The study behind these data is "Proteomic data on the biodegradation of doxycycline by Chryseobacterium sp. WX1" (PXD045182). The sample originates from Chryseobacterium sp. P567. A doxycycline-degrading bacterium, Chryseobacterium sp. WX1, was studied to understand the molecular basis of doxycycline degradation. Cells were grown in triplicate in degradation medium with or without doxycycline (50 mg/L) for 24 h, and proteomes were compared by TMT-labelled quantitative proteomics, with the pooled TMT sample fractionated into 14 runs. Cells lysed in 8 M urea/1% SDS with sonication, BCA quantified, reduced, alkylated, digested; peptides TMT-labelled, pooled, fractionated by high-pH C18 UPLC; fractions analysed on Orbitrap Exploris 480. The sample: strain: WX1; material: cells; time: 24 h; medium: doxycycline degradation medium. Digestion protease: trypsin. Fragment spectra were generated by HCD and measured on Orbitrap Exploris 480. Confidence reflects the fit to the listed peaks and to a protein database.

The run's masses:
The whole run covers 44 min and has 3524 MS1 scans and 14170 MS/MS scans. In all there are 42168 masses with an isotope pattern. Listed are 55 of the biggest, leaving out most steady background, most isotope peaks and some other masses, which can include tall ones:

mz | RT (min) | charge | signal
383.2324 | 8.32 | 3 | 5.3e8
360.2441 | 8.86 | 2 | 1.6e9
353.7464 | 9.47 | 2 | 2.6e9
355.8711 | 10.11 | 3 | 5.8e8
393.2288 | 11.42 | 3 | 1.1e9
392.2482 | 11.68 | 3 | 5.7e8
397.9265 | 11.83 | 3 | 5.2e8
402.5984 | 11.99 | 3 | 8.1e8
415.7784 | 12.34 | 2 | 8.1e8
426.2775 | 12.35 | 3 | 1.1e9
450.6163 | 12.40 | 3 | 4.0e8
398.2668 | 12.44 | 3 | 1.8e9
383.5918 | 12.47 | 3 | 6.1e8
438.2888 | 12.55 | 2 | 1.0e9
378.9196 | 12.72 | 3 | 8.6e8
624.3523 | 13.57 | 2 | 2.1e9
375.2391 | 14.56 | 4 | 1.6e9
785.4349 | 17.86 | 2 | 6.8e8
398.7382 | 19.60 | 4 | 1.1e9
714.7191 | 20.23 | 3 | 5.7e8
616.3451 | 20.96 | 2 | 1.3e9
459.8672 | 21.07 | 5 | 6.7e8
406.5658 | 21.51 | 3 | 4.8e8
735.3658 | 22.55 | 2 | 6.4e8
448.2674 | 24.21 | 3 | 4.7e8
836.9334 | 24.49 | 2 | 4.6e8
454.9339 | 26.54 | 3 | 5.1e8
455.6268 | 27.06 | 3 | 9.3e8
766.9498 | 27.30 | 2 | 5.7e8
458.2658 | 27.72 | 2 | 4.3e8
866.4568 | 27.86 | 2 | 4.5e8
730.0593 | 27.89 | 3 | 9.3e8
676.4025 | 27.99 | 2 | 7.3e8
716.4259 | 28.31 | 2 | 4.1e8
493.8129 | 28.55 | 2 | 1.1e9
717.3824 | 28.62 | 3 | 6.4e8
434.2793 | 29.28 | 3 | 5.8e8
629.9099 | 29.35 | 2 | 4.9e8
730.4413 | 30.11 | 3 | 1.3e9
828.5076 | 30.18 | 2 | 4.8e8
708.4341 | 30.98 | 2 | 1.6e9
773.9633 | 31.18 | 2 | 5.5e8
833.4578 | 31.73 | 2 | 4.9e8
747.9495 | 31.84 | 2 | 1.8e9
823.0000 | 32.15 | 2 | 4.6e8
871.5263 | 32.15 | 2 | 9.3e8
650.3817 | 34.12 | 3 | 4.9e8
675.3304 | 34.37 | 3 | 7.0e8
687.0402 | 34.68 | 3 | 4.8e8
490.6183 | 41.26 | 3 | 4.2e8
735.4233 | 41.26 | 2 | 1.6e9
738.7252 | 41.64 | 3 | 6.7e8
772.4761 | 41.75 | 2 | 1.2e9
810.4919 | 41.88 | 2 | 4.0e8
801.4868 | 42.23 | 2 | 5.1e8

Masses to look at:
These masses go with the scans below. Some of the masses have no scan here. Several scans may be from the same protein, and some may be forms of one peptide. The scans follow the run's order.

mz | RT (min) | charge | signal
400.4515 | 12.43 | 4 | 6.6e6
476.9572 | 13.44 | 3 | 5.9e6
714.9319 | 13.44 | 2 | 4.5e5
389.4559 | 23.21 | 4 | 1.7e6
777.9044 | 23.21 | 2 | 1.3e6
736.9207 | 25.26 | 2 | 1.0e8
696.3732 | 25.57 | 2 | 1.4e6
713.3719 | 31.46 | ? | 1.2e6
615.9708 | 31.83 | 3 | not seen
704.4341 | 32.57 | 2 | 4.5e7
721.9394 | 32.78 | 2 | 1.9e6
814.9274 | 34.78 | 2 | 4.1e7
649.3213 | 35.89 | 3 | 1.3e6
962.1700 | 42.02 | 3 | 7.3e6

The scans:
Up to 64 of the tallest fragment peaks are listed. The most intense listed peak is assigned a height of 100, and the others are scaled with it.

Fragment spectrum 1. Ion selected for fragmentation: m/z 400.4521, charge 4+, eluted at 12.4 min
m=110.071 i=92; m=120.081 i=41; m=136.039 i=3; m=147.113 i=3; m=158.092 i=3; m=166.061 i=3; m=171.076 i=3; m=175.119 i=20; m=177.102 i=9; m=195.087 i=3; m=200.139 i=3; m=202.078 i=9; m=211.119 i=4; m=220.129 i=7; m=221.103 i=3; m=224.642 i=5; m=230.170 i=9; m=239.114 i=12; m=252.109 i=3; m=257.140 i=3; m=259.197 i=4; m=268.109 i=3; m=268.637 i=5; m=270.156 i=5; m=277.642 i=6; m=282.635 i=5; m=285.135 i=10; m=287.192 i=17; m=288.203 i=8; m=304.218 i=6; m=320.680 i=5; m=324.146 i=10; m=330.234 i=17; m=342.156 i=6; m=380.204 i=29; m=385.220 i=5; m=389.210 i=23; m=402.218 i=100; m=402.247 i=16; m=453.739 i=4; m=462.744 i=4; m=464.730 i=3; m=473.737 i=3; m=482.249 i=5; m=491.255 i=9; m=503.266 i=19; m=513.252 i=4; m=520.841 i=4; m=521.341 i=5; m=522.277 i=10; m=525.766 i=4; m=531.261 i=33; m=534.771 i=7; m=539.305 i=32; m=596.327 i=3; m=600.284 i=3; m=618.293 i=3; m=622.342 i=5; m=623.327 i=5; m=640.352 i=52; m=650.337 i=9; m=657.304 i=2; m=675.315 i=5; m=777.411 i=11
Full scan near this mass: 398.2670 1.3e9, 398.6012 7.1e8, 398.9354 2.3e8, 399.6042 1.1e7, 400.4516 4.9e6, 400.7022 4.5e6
Putative peptide: (tmt)-GDESGFHTHNLR, confident, 99%
From: Cupin domain-containing protein (EU348_16350, A0A411DQM8, Chryseobacterium indologenes)
Explained peaks:
m=110.071 i=92 immonium H; m=120.081 i=41 immonium F; m=136.039 i=3 unassigned; m=147.113 i=3 unassigned; m=158.092 i=3 y1-NH3; m=166.061 i=3 unassigned; m=171.076 i=3 unassigned; m=175.119 i=20 y1; m=177.102 i=9 unassigned; m=195.087 i=3 unassigned; m=200.139 i=3 unassigned; m=202.078 i=9 unassigned; m=211.119 i=4 int(HT-CO); m=220.129 i=7 unassigned; m=221.103 i=3 int(HT-H2O); m=224.642 i=5 unassigned; m=230.170 i=9 intact tag; m=239.114 i=12 int(HT); m=252.109 i=3 int(HN); m=257.140 i=3 int(FH-CO); m=259.197 i=4 a1; m=268.109 i=3 unassigned; m=268.637 i=5 unassigned; m=270.156 i=5 y4++; m=277.642 i=6 unassigned; m=282.635 i=5 unassigned; m=285.135 i=10 int(FH); m=287.192 i=17 b1; m=288.203 i=8 y2; m=304.218 i=6 unassigned; m=320.680 i=5 y5++; m=324.146 i=10 unassigned; m=330.234 i=17 unassigned; m=342.156 i=6 int(GFH); m=380.204 i=29 y6-H2O++; m=385.220 i=5 y3-NH3; m=389.210 i=23 y6++; m=402.218 i=100 b2; m=402.247 i=16 y3; m=453.739 i=4 y7-H2O++; m=462.744 i=4 y7++; m=464.730 i=3 unassigned; m=473.737 i=3 unassigned; m=482.249 i=5 y8-H2O++; m=491.255 i=9 y8++; m=503.266 i=19 a3; m=513.252 i=4 b3-H2O; m=520.841 i=4 unassigned; m=521.341 i=5 unassigned; m=522.277 i=10 y4-NH3; m=525.766 i=4 y9-H2O++; m=531.261 i=33 b3; m=534.771 i=7 y9++; m=539.305 i=32 y4; m=596.327 i=3 unassigned; m=600.284 i=3 b4-H2O; m=618.293 i=3 b4; m=622.342 i=5 y5-H2O; m=623.327 i=5 y5-NH3; m=640.352 i=52 y5; m=650.337 i=9 unassigned; m=657.304 i=2 b5-H2O; m=675.315 i=5 b5; m=777.411 i=11 y6

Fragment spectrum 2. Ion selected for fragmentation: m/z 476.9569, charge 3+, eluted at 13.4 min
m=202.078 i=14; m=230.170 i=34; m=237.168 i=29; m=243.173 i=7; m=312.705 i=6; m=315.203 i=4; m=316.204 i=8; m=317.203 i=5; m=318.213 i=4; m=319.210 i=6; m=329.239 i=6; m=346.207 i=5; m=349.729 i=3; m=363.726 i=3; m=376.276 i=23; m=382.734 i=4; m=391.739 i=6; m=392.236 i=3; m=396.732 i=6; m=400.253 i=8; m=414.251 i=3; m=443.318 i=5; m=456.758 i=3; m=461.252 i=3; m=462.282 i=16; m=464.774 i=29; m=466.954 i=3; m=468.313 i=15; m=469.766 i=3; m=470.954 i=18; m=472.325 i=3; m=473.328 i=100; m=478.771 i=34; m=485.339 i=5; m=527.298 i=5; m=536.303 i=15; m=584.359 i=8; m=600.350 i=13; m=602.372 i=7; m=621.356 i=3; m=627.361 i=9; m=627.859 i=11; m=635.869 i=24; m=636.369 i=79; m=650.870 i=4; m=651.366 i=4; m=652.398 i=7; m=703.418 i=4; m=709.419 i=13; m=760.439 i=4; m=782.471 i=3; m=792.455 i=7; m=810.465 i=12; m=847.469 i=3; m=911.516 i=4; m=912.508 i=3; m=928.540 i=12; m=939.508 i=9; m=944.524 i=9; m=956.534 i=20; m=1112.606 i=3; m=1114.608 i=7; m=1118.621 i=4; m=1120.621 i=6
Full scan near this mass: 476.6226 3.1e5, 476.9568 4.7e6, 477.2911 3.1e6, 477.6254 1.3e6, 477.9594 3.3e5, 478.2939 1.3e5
Putative peptide: (tmt)-VRPSGTEPK(tmt), confident, 99%
From: Phosphoglucomutase (AOB46_12755, A0A0N0IVM6, Chryseobacterium indologenes)
Explained peaks:
m=202.078 i=14 unassigned; m=230.170 i=34 intact tag; m=237.168 i=29 y2++; m=243.173 i=7 b2++; m=312.705 i=6 unassigned; m=315.203 i=4 unassigned; m=316.204 i=8 unassigned; m=317.203 i=5 unassigned; m=318.213 i=4 unassigned; m=319.210 i=6 unassigned; m=329.239 i=6 b1; m=346.207 i=5 unassigned; m=349.729 i=3 unassigned; m=363.726 i=3 b5++; m=376.276 i=23 y1; m=382.734 i=4 unassigned; m=391.739 i=6 unassigned; m=392.236 i=3 unassigned; m=396.732 i=6 unassigned; m=400.253 i=8 unassigned; m=414.251 i=3 b6++; m=443.318 i=5 unassigned; m=456.758 i=3 unassigned; m=461.252 i=3 unassigned; m=462.282 i=16 unassigned; m=464.774 i=29 unassigned; m=466.954 i=3 unassigned; m=468.313 i=15 b2-NH3; m=469.766 i=3 b7-H2O++; m=470.954 i=18 parent-H2O+++; m=472.325 i=3 unassigned; m=473.328 i=100 y2; m=478.771 i=34 b7++; m=485.339 i=5 b2; m=527.298 i=5 b8++; m=536.303 i=15 unassigned; m=584.359 i=8 y3-H2O; m=600.350 i=13 unassigned; m=602.372 i=7 y3; m=621.356 i=3 unassigned; m=627.361 i=9 unassigned; m=627.859 i=11 unassigned; m=635.869 i=24 unassigned; m=636.369 i=79 unassigned; m=650.870 i=4 unassigned; m=651.366 i=4 unassigned; m=652.398 i=7 b4-NH3; m=703.418 i=4 y4; m=709.419 i=13 b5-NH3; m=760.439 i=4 y5; m=782.471 i=3 unassigned; m=792.455 i=7 unassigned; m=810.465 i=12 b6-NH3; m=847.469 i=3 y6; m=911.516 i=4 unassigned; m=912.508 i=3 unassigned; m=928.540 i=12 a7; m=939.508 i=9 b7-NH3; m=944.524 i=9 y7; m=956.534 i=20 b7; m=1112.606 i=3 unassigned; m=1114.608 i=7 unassigned; m=1118.621 i=4 unassigned; m=1120.621 i=6 unassigned

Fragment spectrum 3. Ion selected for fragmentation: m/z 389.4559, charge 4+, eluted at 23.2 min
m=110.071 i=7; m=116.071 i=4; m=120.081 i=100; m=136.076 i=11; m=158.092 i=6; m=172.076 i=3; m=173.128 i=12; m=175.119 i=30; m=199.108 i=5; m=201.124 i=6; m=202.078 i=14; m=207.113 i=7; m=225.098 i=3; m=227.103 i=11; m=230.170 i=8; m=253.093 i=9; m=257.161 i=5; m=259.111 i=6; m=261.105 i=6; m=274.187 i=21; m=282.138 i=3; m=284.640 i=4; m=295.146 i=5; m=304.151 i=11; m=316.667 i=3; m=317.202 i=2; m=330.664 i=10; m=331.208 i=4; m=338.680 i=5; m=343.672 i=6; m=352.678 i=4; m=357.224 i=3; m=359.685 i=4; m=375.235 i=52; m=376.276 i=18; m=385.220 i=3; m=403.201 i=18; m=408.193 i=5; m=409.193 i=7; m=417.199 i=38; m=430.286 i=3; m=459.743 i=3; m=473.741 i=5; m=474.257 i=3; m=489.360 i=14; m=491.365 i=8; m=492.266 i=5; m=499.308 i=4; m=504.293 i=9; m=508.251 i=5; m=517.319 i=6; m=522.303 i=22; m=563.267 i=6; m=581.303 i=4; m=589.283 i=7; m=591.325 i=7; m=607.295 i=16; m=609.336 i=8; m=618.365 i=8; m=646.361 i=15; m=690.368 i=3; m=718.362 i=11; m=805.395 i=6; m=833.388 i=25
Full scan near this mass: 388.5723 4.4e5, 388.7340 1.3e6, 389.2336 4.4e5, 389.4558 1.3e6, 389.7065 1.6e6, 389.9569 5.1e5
Putative peptide: DHRPTPELSFTVR, confident, 99%
From: Phosphoglucomutase (AOB46_12755, A0A0N0IVM6, Chryseobacterium indologenes) (or a close relative)
Explained peaks:
m=110.071 i=7 immonium H; m=116.071 i=4 unassigned; m=120.081 i=100 immonium F; m=136.076 i=11 unassigned; m=158.092 i=6 y1-NH3; m=172.076 i=3 unassigned; m=173.128 i=12 int(LS-CO); m=175.119 i=30 y1; m=199.108 i=5 int(PT); m=201.124 i=6 int(LS); m=202.078 i=14 unassigned; m=207.113 i=7 unassigned; m=225.098 i=3 a2; m=227.103 i=11 int(PE); m=230.170 i=8 unassigned; m=253.093 i=9 b2; m=257.161 i=5 y2-NH3; m=259.111 i=6 unassigned; m=261.105 i=6 unassigned; m=274.187 i=21 y2; m=282.138 i=3 unassigned; m=284.640 i=4 unassigned; m=295.146 i=5 b5-H2O++; m=304.151 i=11 b5++; m=316.667 i=3 unassigned; m=317.202 i=2 unassigned; m=330.664 i=10 unassigned; m=331.208 i=4 unassigned; m=338.680 i=5 unassigned; m=343.672 i=6 b6-H2O++; m=352.678 i=4 b6++; m=357.224 i=3 y3-H2O; m=359.685 i=4 unassigned; m=375.235 i=52 y3; m=376.276 i=18 unassigned; m=385.220 i=3 unassigned; m=403.201 i=18 unassigned; m=408.193 i=5 b7-H2O++; m=409.193 i=7 b3; m=417.199 i=38 b7++; m=430.286 i=3 unassigned; m=459.743 i=3 unassigned; m=473.741 i=5 b8++; m=474.257 i=3 unassigned; m=489.360 i=14 unassigned; m=491.365 i=8 unassigned; m=492.266 i=5 int(HRPT); m=499.308 i=4 unassigned; m=504.293 i=9 y4-H2O; m=508.251 i=5 b9-H2O++; m=517.319 i=6 unassigned; m=522.303 i=22 y4; m=563.267 i=6 unassigned; m=581.303 i=4 unassigned; m=589.283 i=7 b5-H2O; m=591.325 i=7 y5-H2O; m=607.295 i=16 b5; m=609.336 i=8 y5; m=618.365 i=8 unassigned; m=646.361 i=15 unassigned; m=690.368 i=3 unassigned; m=718.362 i=11 unassigned; m=805.395 i=6 a7; m=833.388 i=25 b7

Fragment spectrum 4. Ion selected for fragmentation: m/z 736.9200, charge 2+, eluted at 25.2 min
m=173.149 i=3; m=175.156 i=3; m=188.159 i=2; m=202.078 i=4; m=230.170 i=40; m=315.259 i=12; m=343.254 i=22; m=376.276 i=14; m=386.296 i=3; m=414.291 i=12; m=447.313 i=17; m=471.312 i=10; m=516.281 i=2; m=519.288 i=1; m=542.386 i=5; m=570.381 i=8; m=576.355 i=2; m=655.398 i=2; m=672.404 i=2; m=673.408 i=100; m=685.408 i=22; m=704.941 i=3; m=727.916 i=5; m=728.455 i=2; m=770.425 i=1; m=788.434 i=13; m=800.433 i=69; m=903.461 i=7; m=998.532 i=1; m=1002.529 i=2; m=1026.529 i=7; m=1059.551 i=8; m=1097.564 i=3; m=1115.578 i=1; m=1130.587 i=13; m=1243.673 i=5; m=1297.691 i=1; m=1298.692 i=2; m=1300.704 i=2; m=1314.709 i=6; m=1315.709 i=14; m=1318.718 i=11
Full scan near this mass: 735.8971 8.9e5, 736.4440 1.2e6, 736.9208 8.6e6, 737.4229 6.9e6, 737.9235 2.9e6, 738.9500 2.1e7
Putative peptide: (tmt)-LAGVDDPEAK(tmt), confident, 99%
From: GMP synthase [glutamine-hydrolyzing] (guaA, A0A411DM04, Chryseobacterium indologenes)
Explained peaks:
m=173.149 i=3 unassigned; m=175.156 i=3 unassigned; m=188.159 i=2 unassigned; m=202.078 i=4 unassigned; m=230.170 i=40 intact tag; m=315.259 i=12 a1; m=343.254 i=22 b1; m=376.276 i=14 y1; m=386.296 i=3 a2; m=414.291 i=12 b2; m=447.313 i=17 y2; m=471.312 i=10 b3; m=516.281 i=2 unassigned; m=519.288 i=1 unassigned; m=542.386 i=5 a4; m=570.381 i=8 b4; m=576.355 i=2 y3; m=655.398 i=2 y4-H2O; m=672.404 i=2 unassigned; m=673.408 i=100 y4; m=685.408 i=22 b5; m=704.941 i=3 unassigned; m=727.916 i=5 parent-H2O++; m=728.455 i=2 unassigned; m=770.425 i=1 y5-H2O; m=788.434 i=13 y5; m=800.433 i=69 b6; m=903.461 i=7 y6; m=998.532 i=1 a8; m=1002.529 i=2 y7; m=1026.529 i=7 b8; m=1059.551 i=8 y8; m=1097.564 i=3 b9; m=1115.578 i=1 unassigned; m=1130.587 i=13 y9; m=1243.673 i=5 unassigned; m=1297.691 i=1 unassigned; m=1298.692 i=2 unassigned; m=1300.704 i=2 unassigned; m=1314.709 i=6 unassigned; m=1315.709 i=14 unassigned; m=1318.718 i=11 unassigned

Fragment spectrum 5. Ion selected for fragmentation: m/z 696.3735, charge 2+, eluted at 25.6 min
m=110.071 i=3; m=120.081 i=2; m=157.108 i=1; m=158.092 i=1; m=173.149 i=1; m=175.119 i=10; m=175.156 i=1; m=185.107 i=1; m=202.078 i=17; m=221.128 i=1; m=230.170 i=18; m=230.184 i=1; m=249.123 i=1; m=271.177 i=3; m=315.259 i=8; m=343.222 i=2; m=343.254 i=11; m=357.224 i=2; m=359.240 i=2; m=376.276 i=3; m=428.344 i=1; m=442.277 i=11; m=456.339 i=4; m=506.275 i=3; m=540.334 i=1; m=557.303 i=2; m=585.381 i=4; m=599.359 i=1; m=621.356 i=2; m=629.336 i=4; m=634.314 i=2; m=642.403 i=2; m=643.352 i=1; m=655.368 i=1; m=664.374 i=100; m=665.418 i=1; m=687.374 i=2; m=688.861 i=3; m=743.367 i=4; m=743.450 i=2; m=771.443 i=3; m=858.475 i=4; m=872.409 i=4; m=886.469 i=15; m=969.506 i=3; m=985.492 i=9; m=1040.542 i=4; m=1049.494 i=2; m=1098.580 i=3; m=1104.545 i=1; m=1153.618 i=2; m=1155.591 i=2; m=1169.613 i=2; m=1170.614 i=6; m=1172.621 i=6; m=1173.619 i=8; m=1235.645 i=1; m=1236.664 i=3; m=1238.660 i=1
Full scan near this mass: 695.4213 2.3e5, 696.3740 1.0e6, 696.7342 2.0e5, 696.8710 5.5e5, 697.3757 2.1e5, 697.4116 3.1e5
Putative peptide: (tmt)-IIEGEDM(ox)ALR, confident, 99%
From: 3-deoxy-8-phosphooctulonate synthase (EU348_11265, A0A411DMZ0, Chryseobacterium indologenes)
Explained peaks:
m=110.071 i=3 unassigned; m=120.081 i=2 unassigned; m=157.108 i=1 y1-H2O; m=158.092 i=1 y1-NH3; m=173.149 i=1 unassigned; m=175.119 i=10 y1; m=175.156 i=1 unassigned; m=185.107 i=1 unassigned; m=202.078 i=17 unassigned; m=221.128 i=1 unassigned; m=230.170 i=18 intact tag; m=230.184 i=1 unassigned; m=249.123 i=1 unassigned; m=271.177 i=3 y2-NH3; m=315.259 i=8 a1; m=343.222 i=2 unassigned; m=343.254 i=11 b1; m=357.224 i=2 unassigned; m=359.240 i=2 y3; m=376.276 i=3 unassigned; m=428.344 i=1 a2; m=442.277 i=11 y4-CH4SO; m=456.339 i=4 b2; m=506.275 i=3 y4; m=540.334 i=1 unassigned; m=557.303 i=2 y5-CH4SO; m=585.381 i=4 b3; m=599.359 i=1 unassigned; m=621.356 i=2 unassigned; m=629.336 i=4 unassigned; m=634.314 i=2 unassigned; m=642.403 i=2 b4; m=643.352 i=1 unassigned; m=655.368 i=1 unassigned; m=664.374 i=100 parent-CH4SO++; m=665.418 i=1 unassigned; m=687.374 i=2 parent-H2O++; m=688.861 i=3 unassigned; m=743.367 i=4 y7-CH4SO; m=743.450 i=2 a5; m=771.443 i=3 b5; m=858.475 i=4 a6; m=872.409 i=4 y8-CH4SO; m=886.469 i=15 b6; m=969.506 i=3 b7-CH4SO; m=985.492 i=9 y9-CH4SO; m=1040.542 i=4 b8-CH4SO; m=1049.494 i=2 y9; m=1098.580 i=3 unassigned; m=1104.545 i=1 b8; m=1153.618 i=2 unassigned; m=1155.591 i=2 unassigned; m=1169.613 i=2 unassigned; m=1170.614 i=6 unassigned; m=1172.621 i=6 unassigned; m=1173.619 i=8 unassigned; m=1235.645 i=1 unassigned; m=1236.664 i=3 unassigned; m=1238.660 i=1 unassigned

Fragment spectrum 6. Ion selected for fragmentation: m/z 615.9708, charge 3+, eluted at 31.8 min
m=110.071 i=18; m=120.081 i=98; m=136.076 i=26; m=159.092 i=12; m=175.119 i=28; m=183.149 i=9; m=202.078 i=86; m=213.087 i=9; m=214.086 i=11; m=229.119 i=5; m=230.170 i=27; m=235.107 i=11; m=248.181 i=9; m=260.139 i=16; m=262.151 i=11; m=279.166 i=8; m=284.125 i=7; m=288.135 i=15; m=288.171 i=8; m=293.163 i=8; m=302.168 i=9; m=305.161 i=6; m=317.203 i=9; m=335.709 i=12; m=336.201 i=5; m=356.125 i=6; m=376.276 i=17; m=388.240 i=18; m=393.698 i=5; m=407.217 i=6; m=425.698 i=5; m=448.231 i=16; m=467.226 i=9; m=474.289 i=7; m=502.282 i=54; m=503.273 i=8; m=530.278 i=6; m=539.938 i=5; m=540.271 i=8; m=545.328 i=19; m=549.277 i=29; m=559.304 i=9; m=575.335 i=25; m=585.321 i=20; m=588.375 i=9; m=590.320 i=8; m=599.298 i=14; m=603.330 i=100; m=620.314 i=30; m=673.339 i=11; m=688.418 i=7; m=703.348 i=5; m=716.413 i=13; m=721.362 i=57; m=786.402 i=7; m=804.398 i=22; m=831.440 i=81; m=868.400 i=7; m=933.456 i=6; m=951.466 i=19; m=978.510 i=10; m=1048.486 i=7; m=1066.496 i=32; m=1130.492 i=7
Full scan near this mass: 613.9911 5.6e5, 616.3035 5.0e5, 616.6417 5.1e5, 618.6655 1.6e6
Putative peptide: (tmt)-SANTIDFM(ox)TATWSR, confident, 99%
From: GMP synthase [glutamine-hydrolyzing] (guaA, A0A411DM04, Chryseobacterium indologenes)
Explained peaks:
m=110.071 i=18 unassigned; m=120.081 i=98 immonium F; m=136.076 i=26 unassigned; m=159.092 i=12 immonium W; m=175.119 i=28 y1; m=183.149 i=9 unassigned; m=202.078 i=86 unassigned; m=213.087 i=9 unassigned; m=214.086 i=11 unassigned; m=229.119 i=5 int(ID); m=230.170 i=27 intact tag; m=235.107 i=11 unassigned; m=248.181 i=9 unassigned; m=260.139 i=16 int(TW-CO); m=262.151 i=11 y2; m=279.166 i=8 unassigned; m=284.125 i=7 unassigned; m=288.135 i=15 int(TW); m=288.171 i=8 unassigned; m=293.163 i=8 unassigned; m=302.168 i=9 unassigned; m=305.161 i=6 unassigned; m=317.203 i=9 b1; m=335.709 i=12 unassigned; m=336.201 i=5 unassigned; m=356.125 i=6 unassigned; m=376.276 i=17 unassigned; m=388.240 i=18 b2; m=393.698 i=5 unassigned; m=407.217 i=6 unassigned; m=425.698 i=5 y7-H2O++; m=448.231 i=16 y3; m=467.226 i=9 unassigned; m=474.289 i=7 a3; m=502.282 i=54 b3; m=503.273 i=8 unassigned; m=530.278 i=6 unassigned; m=539.938 i=5 unassigned; m=540.271 i=8 unassigned; m=545.328 i=19 unassigned; m=549.277 i=29 y4; m=559.304 i=9 unassigned; m=575.335 i=25 a4; m=585.321 i=20 b4-H2O; m=588.375 i=9 unassigned; m=590.320 i=8 unassigned; m=599.298 i=14 unassigned; m=603.330 i=100 b4; m=620.314 i=30 y5; m=673.339 i=11 unassigned; m=688.418 i=7 a5; m=703.348 i=5 y6-H2O; m=716.413 i=13 b5; m=721.362 i=57 y6; m=786.402 i=7 unassigned; m=804.398 i=22 y7-CH4SO; m=831.440 i=81 b6; m=868.400 i=7 y7; m=933.456 i=6 unassigned; m=951.466 i=19 y8-CH4SO; m=978.510 i=10 b7; m=1048.486 i=7 unassigned; m=1066.496 i=32 y9-CH4SO; m=1130.492 i=7 y9

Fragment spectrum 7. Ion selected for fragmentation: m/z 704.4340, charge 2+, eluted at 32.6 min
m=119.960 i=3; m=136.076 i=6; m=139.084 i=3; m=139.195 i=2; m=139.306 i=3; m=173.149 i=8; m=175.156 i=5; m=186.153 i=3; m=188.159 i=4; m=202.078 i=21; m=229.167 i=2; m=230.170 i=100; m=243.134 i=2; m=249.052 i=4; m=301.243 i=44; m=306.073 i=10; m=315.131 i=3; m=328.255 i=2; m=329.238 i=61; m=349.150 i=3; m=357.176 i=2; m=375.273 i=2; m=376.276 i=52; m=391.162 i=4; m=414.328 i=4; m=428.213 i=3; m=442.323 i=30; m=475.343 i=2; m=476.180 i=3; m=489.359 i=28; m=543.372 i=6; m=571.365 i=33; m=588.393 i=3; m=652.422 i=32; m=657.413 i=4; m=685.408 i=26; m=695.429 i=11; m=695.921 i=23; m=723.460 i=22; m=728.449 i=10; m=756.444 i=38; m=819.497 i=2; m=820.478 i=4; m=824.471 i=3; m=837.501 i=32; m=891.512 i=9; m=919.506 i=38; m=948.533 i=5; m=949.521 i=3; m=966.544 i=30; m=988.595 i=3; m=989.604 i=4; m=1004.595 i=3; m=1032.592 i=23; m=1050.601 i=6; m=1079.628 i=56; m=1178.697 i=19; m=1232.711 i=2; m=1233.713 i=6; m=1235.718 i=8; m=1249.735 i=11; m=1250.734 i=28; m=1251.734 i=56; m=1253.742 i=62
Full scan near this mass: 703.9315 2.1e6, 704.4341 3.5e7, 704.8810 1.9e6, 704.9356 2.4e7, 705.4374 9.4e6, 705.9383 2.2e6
Putative peptide: (tmt)-VLENAYLK(tmt), confident, 99%
From: Porin (EG352_09905, A0AAD0YVI4, Chryseobacterium indologenes)
Explained peaks:
m=119.960 i=3 unassigned; m=136.076 i=6 immonium Y; m=139.084 i=3 unassigned; m=139.195 i=2 unassigned; m=139.306 i=3 unassigned; m=173.149 i=8 unassigned; m=175.156 i=5 unassigned; m=186.153 i=3 unassigned; m=188.159 i=4 unassigned; m=202.078 i=21 unassigned; m=229.167 i=2 unassigned; m=230.170 i=100 intact tag; m=243.134 i=2 int(LE); m=249.052 i=4 unassigned; m=301.243 i=44 a1; m=306.073 i=10 unassigned; m=315.131 i=3 int(ENA); m=328.255 i=2 unassigned; m=329.238 i=61 b1; m=349.150 i=3 int(NAY); m=357.176 i=2 int(LEN); m=375.273 i=2 unassigned; m=376.276 i=52 y1; m=391.162 i=4 unassigned; m=414.328 i=4 a2; m=428.213 i=3 int(LENA); m=442.323 i=30 b2; m=475.343 i=2 unassigned; m=476.180 i=3 unassigned; m=489.359 i=28 y2; m=543.372 i=6 a3; m=571.365 i=33 b3; m=588.393 i=3 unassigned; m=652.422 i=32 y3; m=657.413 i=4 a4; m=685.408 i=26 b4; m=695.429 i=11 parent-H2O++; m=695.921 i=23 parent-NH3++; m=723.460 i=22 y4; m=728.449 i=10 a5; m=756.444 i=38 b5; m=819.497 i=2 unassigned; m=820.478 i=4 y5-NH3; m=824.471 i=3 unassigned; m=837.501 i=32 y5; m=891.512 i=9 a6; m=919.506 i=38 b6; m=948.533 i=5 y6-H2O; m=949.521 i=3 y6-NH3; m=966.544 i=30 y6; m=988.595 i=3 unassigned; m=989.604 i=4 unassigned; m=1004.595 i=3 a7; m=1032.592 i=23 b7; m=1050.601 i=6 unassigned; m=1079.628 i=56 y7; m=1178.697 i=19 unassigned; m=1232.711 i=2 unassigned; m=1233.713 i=6 unassigned; m=1235.718 i=8 unassigned; m=1249.735 i=11 unassigned; m=1250.734 i=28 unassigned; m=1251.734 i=56 unassigned; m=1253.742 i=62 unassigned

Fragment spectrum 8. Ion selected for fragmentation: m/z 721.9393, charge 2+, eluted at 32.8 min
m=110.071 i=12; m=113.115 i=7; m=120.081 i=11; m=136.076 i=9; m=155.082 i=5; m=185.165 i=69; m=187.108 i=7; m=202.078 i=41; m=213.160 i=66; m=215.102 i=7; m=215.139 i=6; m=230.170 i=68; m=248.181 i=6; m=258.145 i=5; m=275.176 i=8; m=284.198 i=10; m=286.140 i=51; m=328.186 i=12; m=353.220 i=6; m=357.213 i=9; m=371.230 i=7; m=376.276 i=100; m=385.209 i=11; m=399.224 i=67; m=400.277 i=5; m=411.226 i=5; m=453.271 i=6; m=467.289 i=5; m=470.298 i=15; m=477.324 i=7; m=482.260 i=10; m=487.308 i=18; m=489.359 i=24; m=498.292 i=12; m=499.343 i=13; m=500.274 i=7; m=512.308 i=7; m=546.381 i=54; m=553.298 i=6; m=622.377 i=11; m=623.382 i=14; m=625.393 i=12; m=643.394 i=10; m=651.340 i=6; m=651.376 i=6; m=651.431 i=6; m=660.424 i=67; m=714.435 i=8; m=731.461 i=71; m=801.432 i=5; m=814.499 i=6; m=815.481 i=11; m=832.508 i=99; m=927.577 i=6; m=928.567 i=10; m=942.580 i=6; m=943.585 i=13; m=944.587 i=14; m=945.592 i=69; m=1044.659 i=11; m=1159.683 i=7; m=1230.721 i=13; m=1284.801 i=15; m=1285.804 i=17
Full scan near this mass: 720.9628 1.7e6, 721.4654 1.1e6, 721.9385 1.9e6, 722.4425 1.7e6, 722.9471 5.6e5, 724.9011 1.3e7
Putative peptide: LVADVLTANGIK(tmt), confident, 99%
From: Phosphoglucomutase (AOB46_12755, A0A0N0IVM6, Chryseobacterium indologenes)
Explained peaks:
m=110.071 i=12 unassigned; m=113.115 i=7 unassigned; m=120.081 i=11 unassigned; m=136.076 i=9 unassigned; m=155.082 i=5 unassigned; m=185.165 i=69 a2; m=187.108 i=7 int(DV-CO); m=202.078 i=41 unassigned; m=213.160 i=66 b2; m=215.102 i=7 int(DV); m=215.139 i=6 int(LT); m=230.170 i=68 intact tag; m=248.181 i=6 unassigned; m=258.145 i=5 unassigned; m=275.176 i=8 unassigned; m=284.198 i=10 b3; m=286.140 i=51 int(VAD); m=328.186 i=12 int(DVL); m=353.220 i=6 unassigned; m=357.213 i=9 unassigned; m=371.230 i=7 a4; m=376.276 i=100 y1; m=385.209 i=11 int(VADV); m=399.224 i=67 b4; m=400.277 i=5 unassigned; m=411.226 i=5 unassigned; m=453.271 i=6 unassigned; m=467.289 i=5 unassigned; m=470.298 i=15 a5; m=477.324 i=7 unassigned; m=482.260 i=10 unassigned; m=487.308 i=18 unassigned; m=489.359 i=24 y2; m=498.292 i=12 b5; m=499.343 i=13 unassigned; m=500.274 i=7 unassigned; m=512.308 i=7 unassigned; m=546.381 i=54 y3; m=553.298 i=6 unassigned; m=622.377 i=11 unassigned; m=623.382 i=14 unassigned; m=625.393 i=12 unassigned; m=643.394 i=10 y4-NH3; m=651.340 i=6 unassigned; m=651.376 i=6 unassigned; m=651.431 i=6 unassigned; m=660.424 i=67 y4; m=714.435 i=8 y5-NH3; m=731.461 i=71 y5; m=801.432 i=5 unassigned; m=814.499 i=6 y6-H2O; m=815.481 i=11 y6-NH3; m=832.508 i=99 y6; m=927.577 i=6 y7-H2O; m=928.567 i=10 y7-NH3; m=942.580 i=6 unassigned; m=943.585 i=13 unassigned; m=944.587 i=14 unassigned; m=945.592 i=69 y7; m=1044.659 i=11 y8; m=1159.683 i=7 y9; m=1230.721 i=13 y10; m=1284.801 i=15 unassigned; m=1285.804 i=17 unassigned

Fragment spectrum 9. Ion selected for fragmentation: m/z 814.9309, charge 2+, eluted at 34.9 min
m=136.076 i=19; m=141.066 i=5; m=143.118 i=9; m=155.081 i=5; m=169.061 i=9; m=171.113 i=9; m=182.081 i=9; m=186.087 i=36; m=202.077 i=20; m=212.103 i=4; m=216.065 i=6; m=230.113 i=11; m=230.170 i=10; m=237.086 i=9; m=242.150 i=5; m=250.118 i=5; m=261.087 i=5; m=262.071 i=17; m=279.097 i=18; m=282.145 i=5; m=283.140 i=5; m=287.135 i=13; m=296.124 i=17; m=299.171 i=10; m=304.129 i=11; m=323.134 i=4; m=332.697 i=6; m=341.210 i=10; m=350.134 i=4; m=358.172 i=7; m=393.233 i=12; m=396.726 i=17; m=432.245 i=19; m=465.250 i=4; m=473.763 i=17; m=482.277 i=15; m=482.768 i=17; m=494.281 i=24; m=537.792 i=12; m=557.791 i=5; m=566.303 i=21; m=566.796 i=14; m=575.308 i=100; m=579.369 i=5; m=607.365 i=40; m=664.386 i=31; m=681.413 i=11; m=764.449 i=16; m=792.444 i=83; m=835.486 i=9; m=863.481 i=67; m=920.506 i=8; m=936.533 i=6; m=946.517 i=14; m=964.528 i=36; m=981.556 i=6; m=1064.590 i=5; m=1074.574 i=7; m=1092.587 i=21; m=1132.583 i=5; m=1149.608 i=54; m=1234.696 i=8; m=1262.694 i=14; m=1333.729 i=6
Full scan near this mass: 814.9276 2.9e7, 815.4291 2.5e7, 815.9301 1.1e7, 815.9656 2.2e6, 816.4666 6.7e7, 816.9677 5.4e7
Putative peptide: (tmt)-YTLGQATQGLANY, confident, 99%
From: Phosphoglucomutase (AOB46_12755, A0A0N0IVM6, Chryseobacterium indologenes)
Explained peaks:
m=136.076 i=19 immonium Y; m=141.066 i=5 unassigned; m=143.118 i=9 int(LG-CO); m=155.081 i=5 unassigned; m=169.061 i=9 unassigned; m=171.113 i=9 int(LG); m=182.081 i=9 y1; m=186.087 i=36 int(GQ); m=202.077 i=20 unassigned; m=212.103 i=4 int(TQ-H2O); m=216.065 i=6 unassigned; m=230.113 i=11 int(TQ); m=230.170 i=10 intact tag; m=237.086 i=9 unassigned; m=242.150 i=5 int(GLA); m=250.118 i=5 unassigned; m=261.087 i=5 unassigned; m=262.071 i=17 unassigned; m=279.097 i=18 y2-NH3; m=282.145 i=5 unassigned; m=283.140 i=5 unassigned; m=287.135 i=13 int(TQG); m=296.124 i=17 y2; m=299.171 i=10 int(LGQ); m=304.129 i=11 unassigned; m=323.134 i=4 unassigned; m=332.697 i=6 unassigned; m=341.210 i=10 unassigned; m=350.134 i=4 y3-NH3; m=358.172 i=7 int(GQAT); m=393.233 i=12 b1; m=396.726 i=17 unassigned; m=432.245 i=19 unassigned; m=465.250 i=4 unassigned; m=473.763 i=17 unassigned; m=482.277 i=15 unassigned; m=482.768 i=17 unassigned; m=494.281 i=24 b2; m=537.792 i=12 unassigned; m=557.791 i=5 unassigned; m=566.303 i=21 unassigned; m=566.796 i=14 unassigned; m=575.308 i=100 unassigned; m=579.369 i=5 a3; m=607.365 i=40 b3; m=664.386 i=31 b4; m=681.413 i=11 unassigned; m=764.449 i=16 a5; m=792.444 i=83 b5; m=835.486 i=9 a6; m=863.481 i=67 b6; m=920.506 i=8 unassigned; m=936.533 i=6 a7; m=946.517 i=14 b7-H2O; m=964.528 i=36 b7; m=981.556 i=6 unassigned; m=1064.590 i=5 a8; m=1074.574 i=7 b8-H2O; m=1092.587 i=21 b8; m=1132.583 i=5 b9-NH3; m=1149.608 i=54 b9; m=1234.696 i=8 a10; m=1262.694 i=14 b10; m=1333.729 i=6 b11

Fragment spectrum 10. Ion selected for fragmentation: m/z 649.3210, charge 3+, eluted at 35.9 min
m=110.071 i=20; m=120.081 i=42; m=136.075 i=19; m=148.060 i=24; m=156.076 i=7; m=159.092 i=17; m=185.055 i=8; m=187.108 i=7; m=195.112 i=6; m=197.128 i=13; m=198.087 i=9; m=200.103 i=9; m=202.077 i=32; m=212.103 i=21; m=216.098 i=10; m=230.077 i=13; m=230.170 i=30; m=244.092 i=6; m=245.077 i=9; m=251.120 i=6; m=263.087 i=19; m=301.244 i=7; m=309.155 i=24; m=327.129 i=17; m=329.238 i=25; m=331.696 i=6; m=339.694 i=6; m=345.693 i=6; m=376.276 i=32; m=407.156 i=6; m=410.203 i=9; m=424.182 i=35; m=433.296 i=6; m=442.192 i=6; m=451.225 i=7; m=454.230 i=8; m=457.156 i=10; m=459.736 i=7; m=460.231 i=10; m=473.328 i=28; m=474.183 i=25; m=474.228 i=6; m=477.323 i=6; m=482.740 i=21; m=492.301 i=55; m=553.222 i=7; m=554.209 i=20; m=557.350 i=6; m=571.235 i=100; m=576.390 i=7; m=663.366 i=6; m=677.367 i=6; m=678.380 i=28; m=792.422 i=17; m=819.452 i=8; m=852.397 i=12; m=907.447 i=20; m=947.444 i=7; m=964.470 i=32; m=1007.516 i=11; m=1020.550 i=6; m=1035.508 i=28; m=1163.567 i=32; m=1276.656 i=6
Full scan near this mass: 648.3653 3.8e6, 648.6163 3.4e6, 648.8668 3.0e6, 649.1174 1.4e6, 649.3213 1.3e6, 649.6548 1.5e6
Putative peptide: (tmt)-VYWNDGAQIVPPNDE, confident, 99%
From: a variant or close relative of Phosphoglucomutase (AOB46_12755, A0A0N0IVM6, Chryseobacterium indologenes)
Explained peaks:
m=110.071 i=20 unassigned; m=120.081 i=42 unassigned; m=136.075 i=19 immonium Y; m=148.060 i=24 y1; m=156.076 i=7 unassigned; m=159.092 i=17 immonium W; m=185.055 i=8 unassigned; m=187.108 i=7 unassigned; m=195.112 i=6 int(PP); m=197.128 i=13 int(VP); m=198.087 i=9 unassigned; m=200.103 i=9 int(AQ); m=202.077 i=32 unassigned; m=212.103 i=21 int(PN); m=216.098 i=10 unassigned; m=230.077 i=13 int(ND); m=230.170 i=30 intact tag; m=244.092 i=6 int(DGA); m=245.077 i=9 y2-H2O; m=251.120 i=6 unassigned; m=263.087 i=19 y2; m=301.244 i=7 a1; m=309.155 i=24 int(PPN); m=327.129 i=17 int(PND); m=329.238 i=25 b1; m=331.696 i=6 unassigned; m=339.694 i=6 unassigned; m=345.693 i=6 unassigned; m=376.276 i=32 unassigned; m=407.156 i=6 unassigned; m=410.203 i=9 unassigned; m=424.182 i=35 int(PPND); m=433.296 i=6 unassigned; m=442.192 i=6 unassigned; m=451.225 i=7 unassigned; m=454.230 i=8 unassigned; m=457.156 i=10 y4-NH3; m=459.736 i=7 unassigned; m=460.231 i=10 unassigned; m=473.328 i=28 unassigned; m=474.183 i=25 y4; m=474.228 i=6 unassigned; m=477.323 i=6 unassigned; m=482.740 i=21 unassigned; m=492.301 i=55 b2; m=553.222 i=7 y5-H2O; m=554.209 i=20 y5-NH3; m=557.350 i=6 unassigned; m=571.235 i=100 y5; m=576.390 i=7 unassigned; m=663.366 i=6 unassigned; m=677.367 i=6 unassigned; m=678.380 i=28 b3; m=792.422 i=17 b4; m=819.452 i=8 unassigned; m=852.397 i=12 unassigned; m=907.447 i=20 b5; m=947.444 i=7 b6-NH3; m=964.470 i=32 b6; m=1007.516 i=11 a7; m=1020.550 i=6 unassigned; m=1035.508 i=28 b7; m=1163.567 i=32 b8; m=1276.656 i=6 b9

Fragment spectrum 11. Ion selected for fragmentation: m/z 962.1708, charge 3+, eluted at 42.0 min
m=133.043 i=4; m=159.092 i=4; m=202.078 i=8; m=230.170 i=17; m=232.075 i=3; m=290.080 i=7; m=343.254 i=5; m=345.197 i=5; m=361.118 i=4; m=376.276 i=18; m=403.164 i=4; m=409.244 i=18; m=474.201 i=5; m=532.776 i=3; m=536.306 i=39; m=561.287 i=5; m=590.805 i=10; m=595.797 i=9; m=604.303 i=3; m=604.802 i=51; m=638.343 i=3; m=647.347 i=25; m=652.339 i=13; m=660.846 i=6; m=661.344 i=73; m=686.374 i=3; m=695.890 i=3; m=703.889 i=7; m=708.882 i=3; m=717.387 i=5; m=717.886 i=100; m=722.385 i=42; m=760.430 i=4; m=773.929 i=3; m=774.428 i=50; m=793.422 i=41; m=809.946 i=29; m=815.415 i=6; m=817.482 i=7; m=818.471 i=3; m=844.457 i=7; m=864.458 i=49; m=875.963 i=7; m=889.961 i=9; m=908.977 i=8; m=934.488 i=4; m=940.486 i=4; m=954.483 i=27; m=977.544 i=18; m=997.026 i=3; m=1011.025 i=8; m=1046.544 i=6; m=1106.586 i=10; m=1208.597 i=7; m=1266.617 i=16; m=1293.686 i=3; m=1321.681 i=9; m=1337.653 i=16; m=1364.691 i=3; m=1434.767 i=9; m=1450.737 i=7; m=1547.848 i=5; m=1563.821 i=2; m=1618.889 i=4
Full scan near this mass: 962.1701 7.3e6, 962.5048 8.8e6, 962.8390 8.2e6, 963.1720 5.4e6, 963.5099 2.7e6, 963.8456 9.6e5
Putative peptide: (tmt)-DK(tmt)DSC(cam)GSILLAC(cam)EIAAWC(cam)K(tmt), confident, 99%
From: Phosphoglucomutase (AOB46_12755, A0A0N0IVM6, Chryseobacterium indologenes)
Explained peaks:
m=133.043 i=4 immonium C(cam); m=159.092 i=4 immonium W; m=202.078 i=8 unassigned; m=230.170 i=17 intact tag; m=232.075 i=3 int(AC(cam)); m=290.080 i=7 int(C(cam)E); m=343.254 i=5 unassigned; m=345.197 i=5 b1; m=361.118 i=4 int(AC(cam)E); m=376.276 i=18 y1; m=403.164 i=4 int(C(cam)EI); m=409.244 i=18 b3++; m=474.201 i=5 int(LAC(cam)E); m=532.776 i=3 b5++; m=536.306 i=39 y2; m=561.287 i=5 b6++; m=590.805 i=10 unassigned; m=595.797 i=9 b7-H2O++; m=604.303 i=3 unassigned; m=604.802 i=51 b7++; m=638.343 i=3 unassigned; m=647.347 i=25 unassigned; m=652.339 i=13 b8-H2O++; m=660.846 i=6 unassigned; m=661.344 i=73 b8++; m=686.374 i=3 unassigned; m=695.890 i=3 unassigned; m=703.889 i=7 unassigned; m=708.882 i=3 b9-H2O++; m=717.387 i=5 unassigned; m=717.886 i=100 b9++; m=722.385 i=42 y3; m=760.430 i=4 unassigned; m=773.929 i=3 unassigned; m=774.428 i=50 b10++; m=793.422 i=41 y4; m=809.946 i=29 b11++; m=815.415 i=6 unassigned; m=817.482 i=7 b3; m=818.471 i=3 unassigned; m=844.457 i=7 unassigned; m=864.458 i=49 y5; m=875.963 i=7 unassigned; m=889.961 i=9 b12++; m=908.977 i=8 unassigned; m=934.488 i=4 unassigned; m=940.486 i=4 unassigned; m=954.483 i=27 b13++; m=977.544 i=18 y6; m=997.026 i=3 unassigned; m=1011.025 i=8 b14++; m=1046.544 i=6 b15++; m=1106.586 i=10 y7; m=1208.597 i=7 b7; m=1266.617 i=16 y8; m=1293.686 i=3 a8; m=1321.681 i=9 b8; m=1337.653 i=16 y9; m=1364.691 i=3 unassigned; m=1434.767 i=9 b9; m=1450.737 i=7 y10; m=1547.848 i=5 b10; m=1563.821 i=2 y11; m=1618.889 i=4 b11

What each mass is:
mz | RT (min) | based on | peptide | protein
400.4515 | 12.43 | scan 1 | (tmt)-GDESGFHTHNLR | Cupin domain-containing protein (A0A411DQM8)
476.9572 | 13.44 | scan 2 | (tmt)-VRPSGTEPK(tmt) | Phosphoglucomutase (A0A0N0IVM6)
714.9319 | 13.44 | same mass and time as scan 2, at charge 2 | (tmt)-VRPSGTEPK(tmt) | Phosphoglucomutase (A0A0N0IVM6)
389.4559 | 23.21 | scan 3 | DHRPTPELSFTVR | Phosphoglucomutase (A0A0N0IVM6) (or a close relative)
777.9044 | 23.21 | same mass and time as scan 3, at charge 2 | DHRPTPELSFTVR | Phosphoglucomutase (A0A0N0IVM6) (or a close relative)
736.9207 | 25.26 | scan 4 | (tmt)-LAGVDDPEAK(tmt) | guaA
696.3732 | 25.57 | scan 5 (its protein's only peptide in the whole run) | (tmt)-IIEGEDM(ox)ALR | 3-deoxy-8-phosphooctulonate synthase (A0A411DMZ0) (rests on one peptide)
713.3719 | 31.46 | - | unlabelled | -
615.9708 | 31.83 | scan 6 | (tmt)-SANTIDFM(ox)TATWSR | guaA
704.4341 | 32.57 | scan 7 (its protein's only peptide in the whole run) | (tmt)-VLENAYLK(tmt) | Porin (A0AAD0YVI4) (rests on one peptide)
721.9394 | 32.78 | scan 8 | LVADVLTANGIK(tmt) | Phosphoglucomutase (A0A0N0IVM6)
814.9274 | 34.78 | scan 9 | (tmt)-YTLGQATQGLANY | Phosphoglucomutase (A0A0N0IVM6)
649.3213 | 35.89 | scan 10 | (tmt)-VYWNDGAQIVPPNDE | a variant or close relative of Phosphoglucomutase (A0A0N0IVM6)
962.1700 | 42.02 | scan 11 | (tmt)-DK(tmt)DSC(cam)GSILLAC(cam)EIAAWC(cam)K(tmt) | Phosphoglucomutase (A0A0N0IVM6)

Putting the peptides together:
- Scans 2, 3, 8, 9, 10 and 11: 6 peptides of Phosphoglucomutase (AOB46_12755, A0A0N0IVM6, Chryseobacterium indologenes) or of its close relatives.
- Scans 4 and 6: 2 peptides of GMP synthase [glutamine-hydrolyzing] (guaA, A0A411DM04, Chryseobacterium indologenes). These scans cover residues 283-292 and 458-471 of its 509 residues.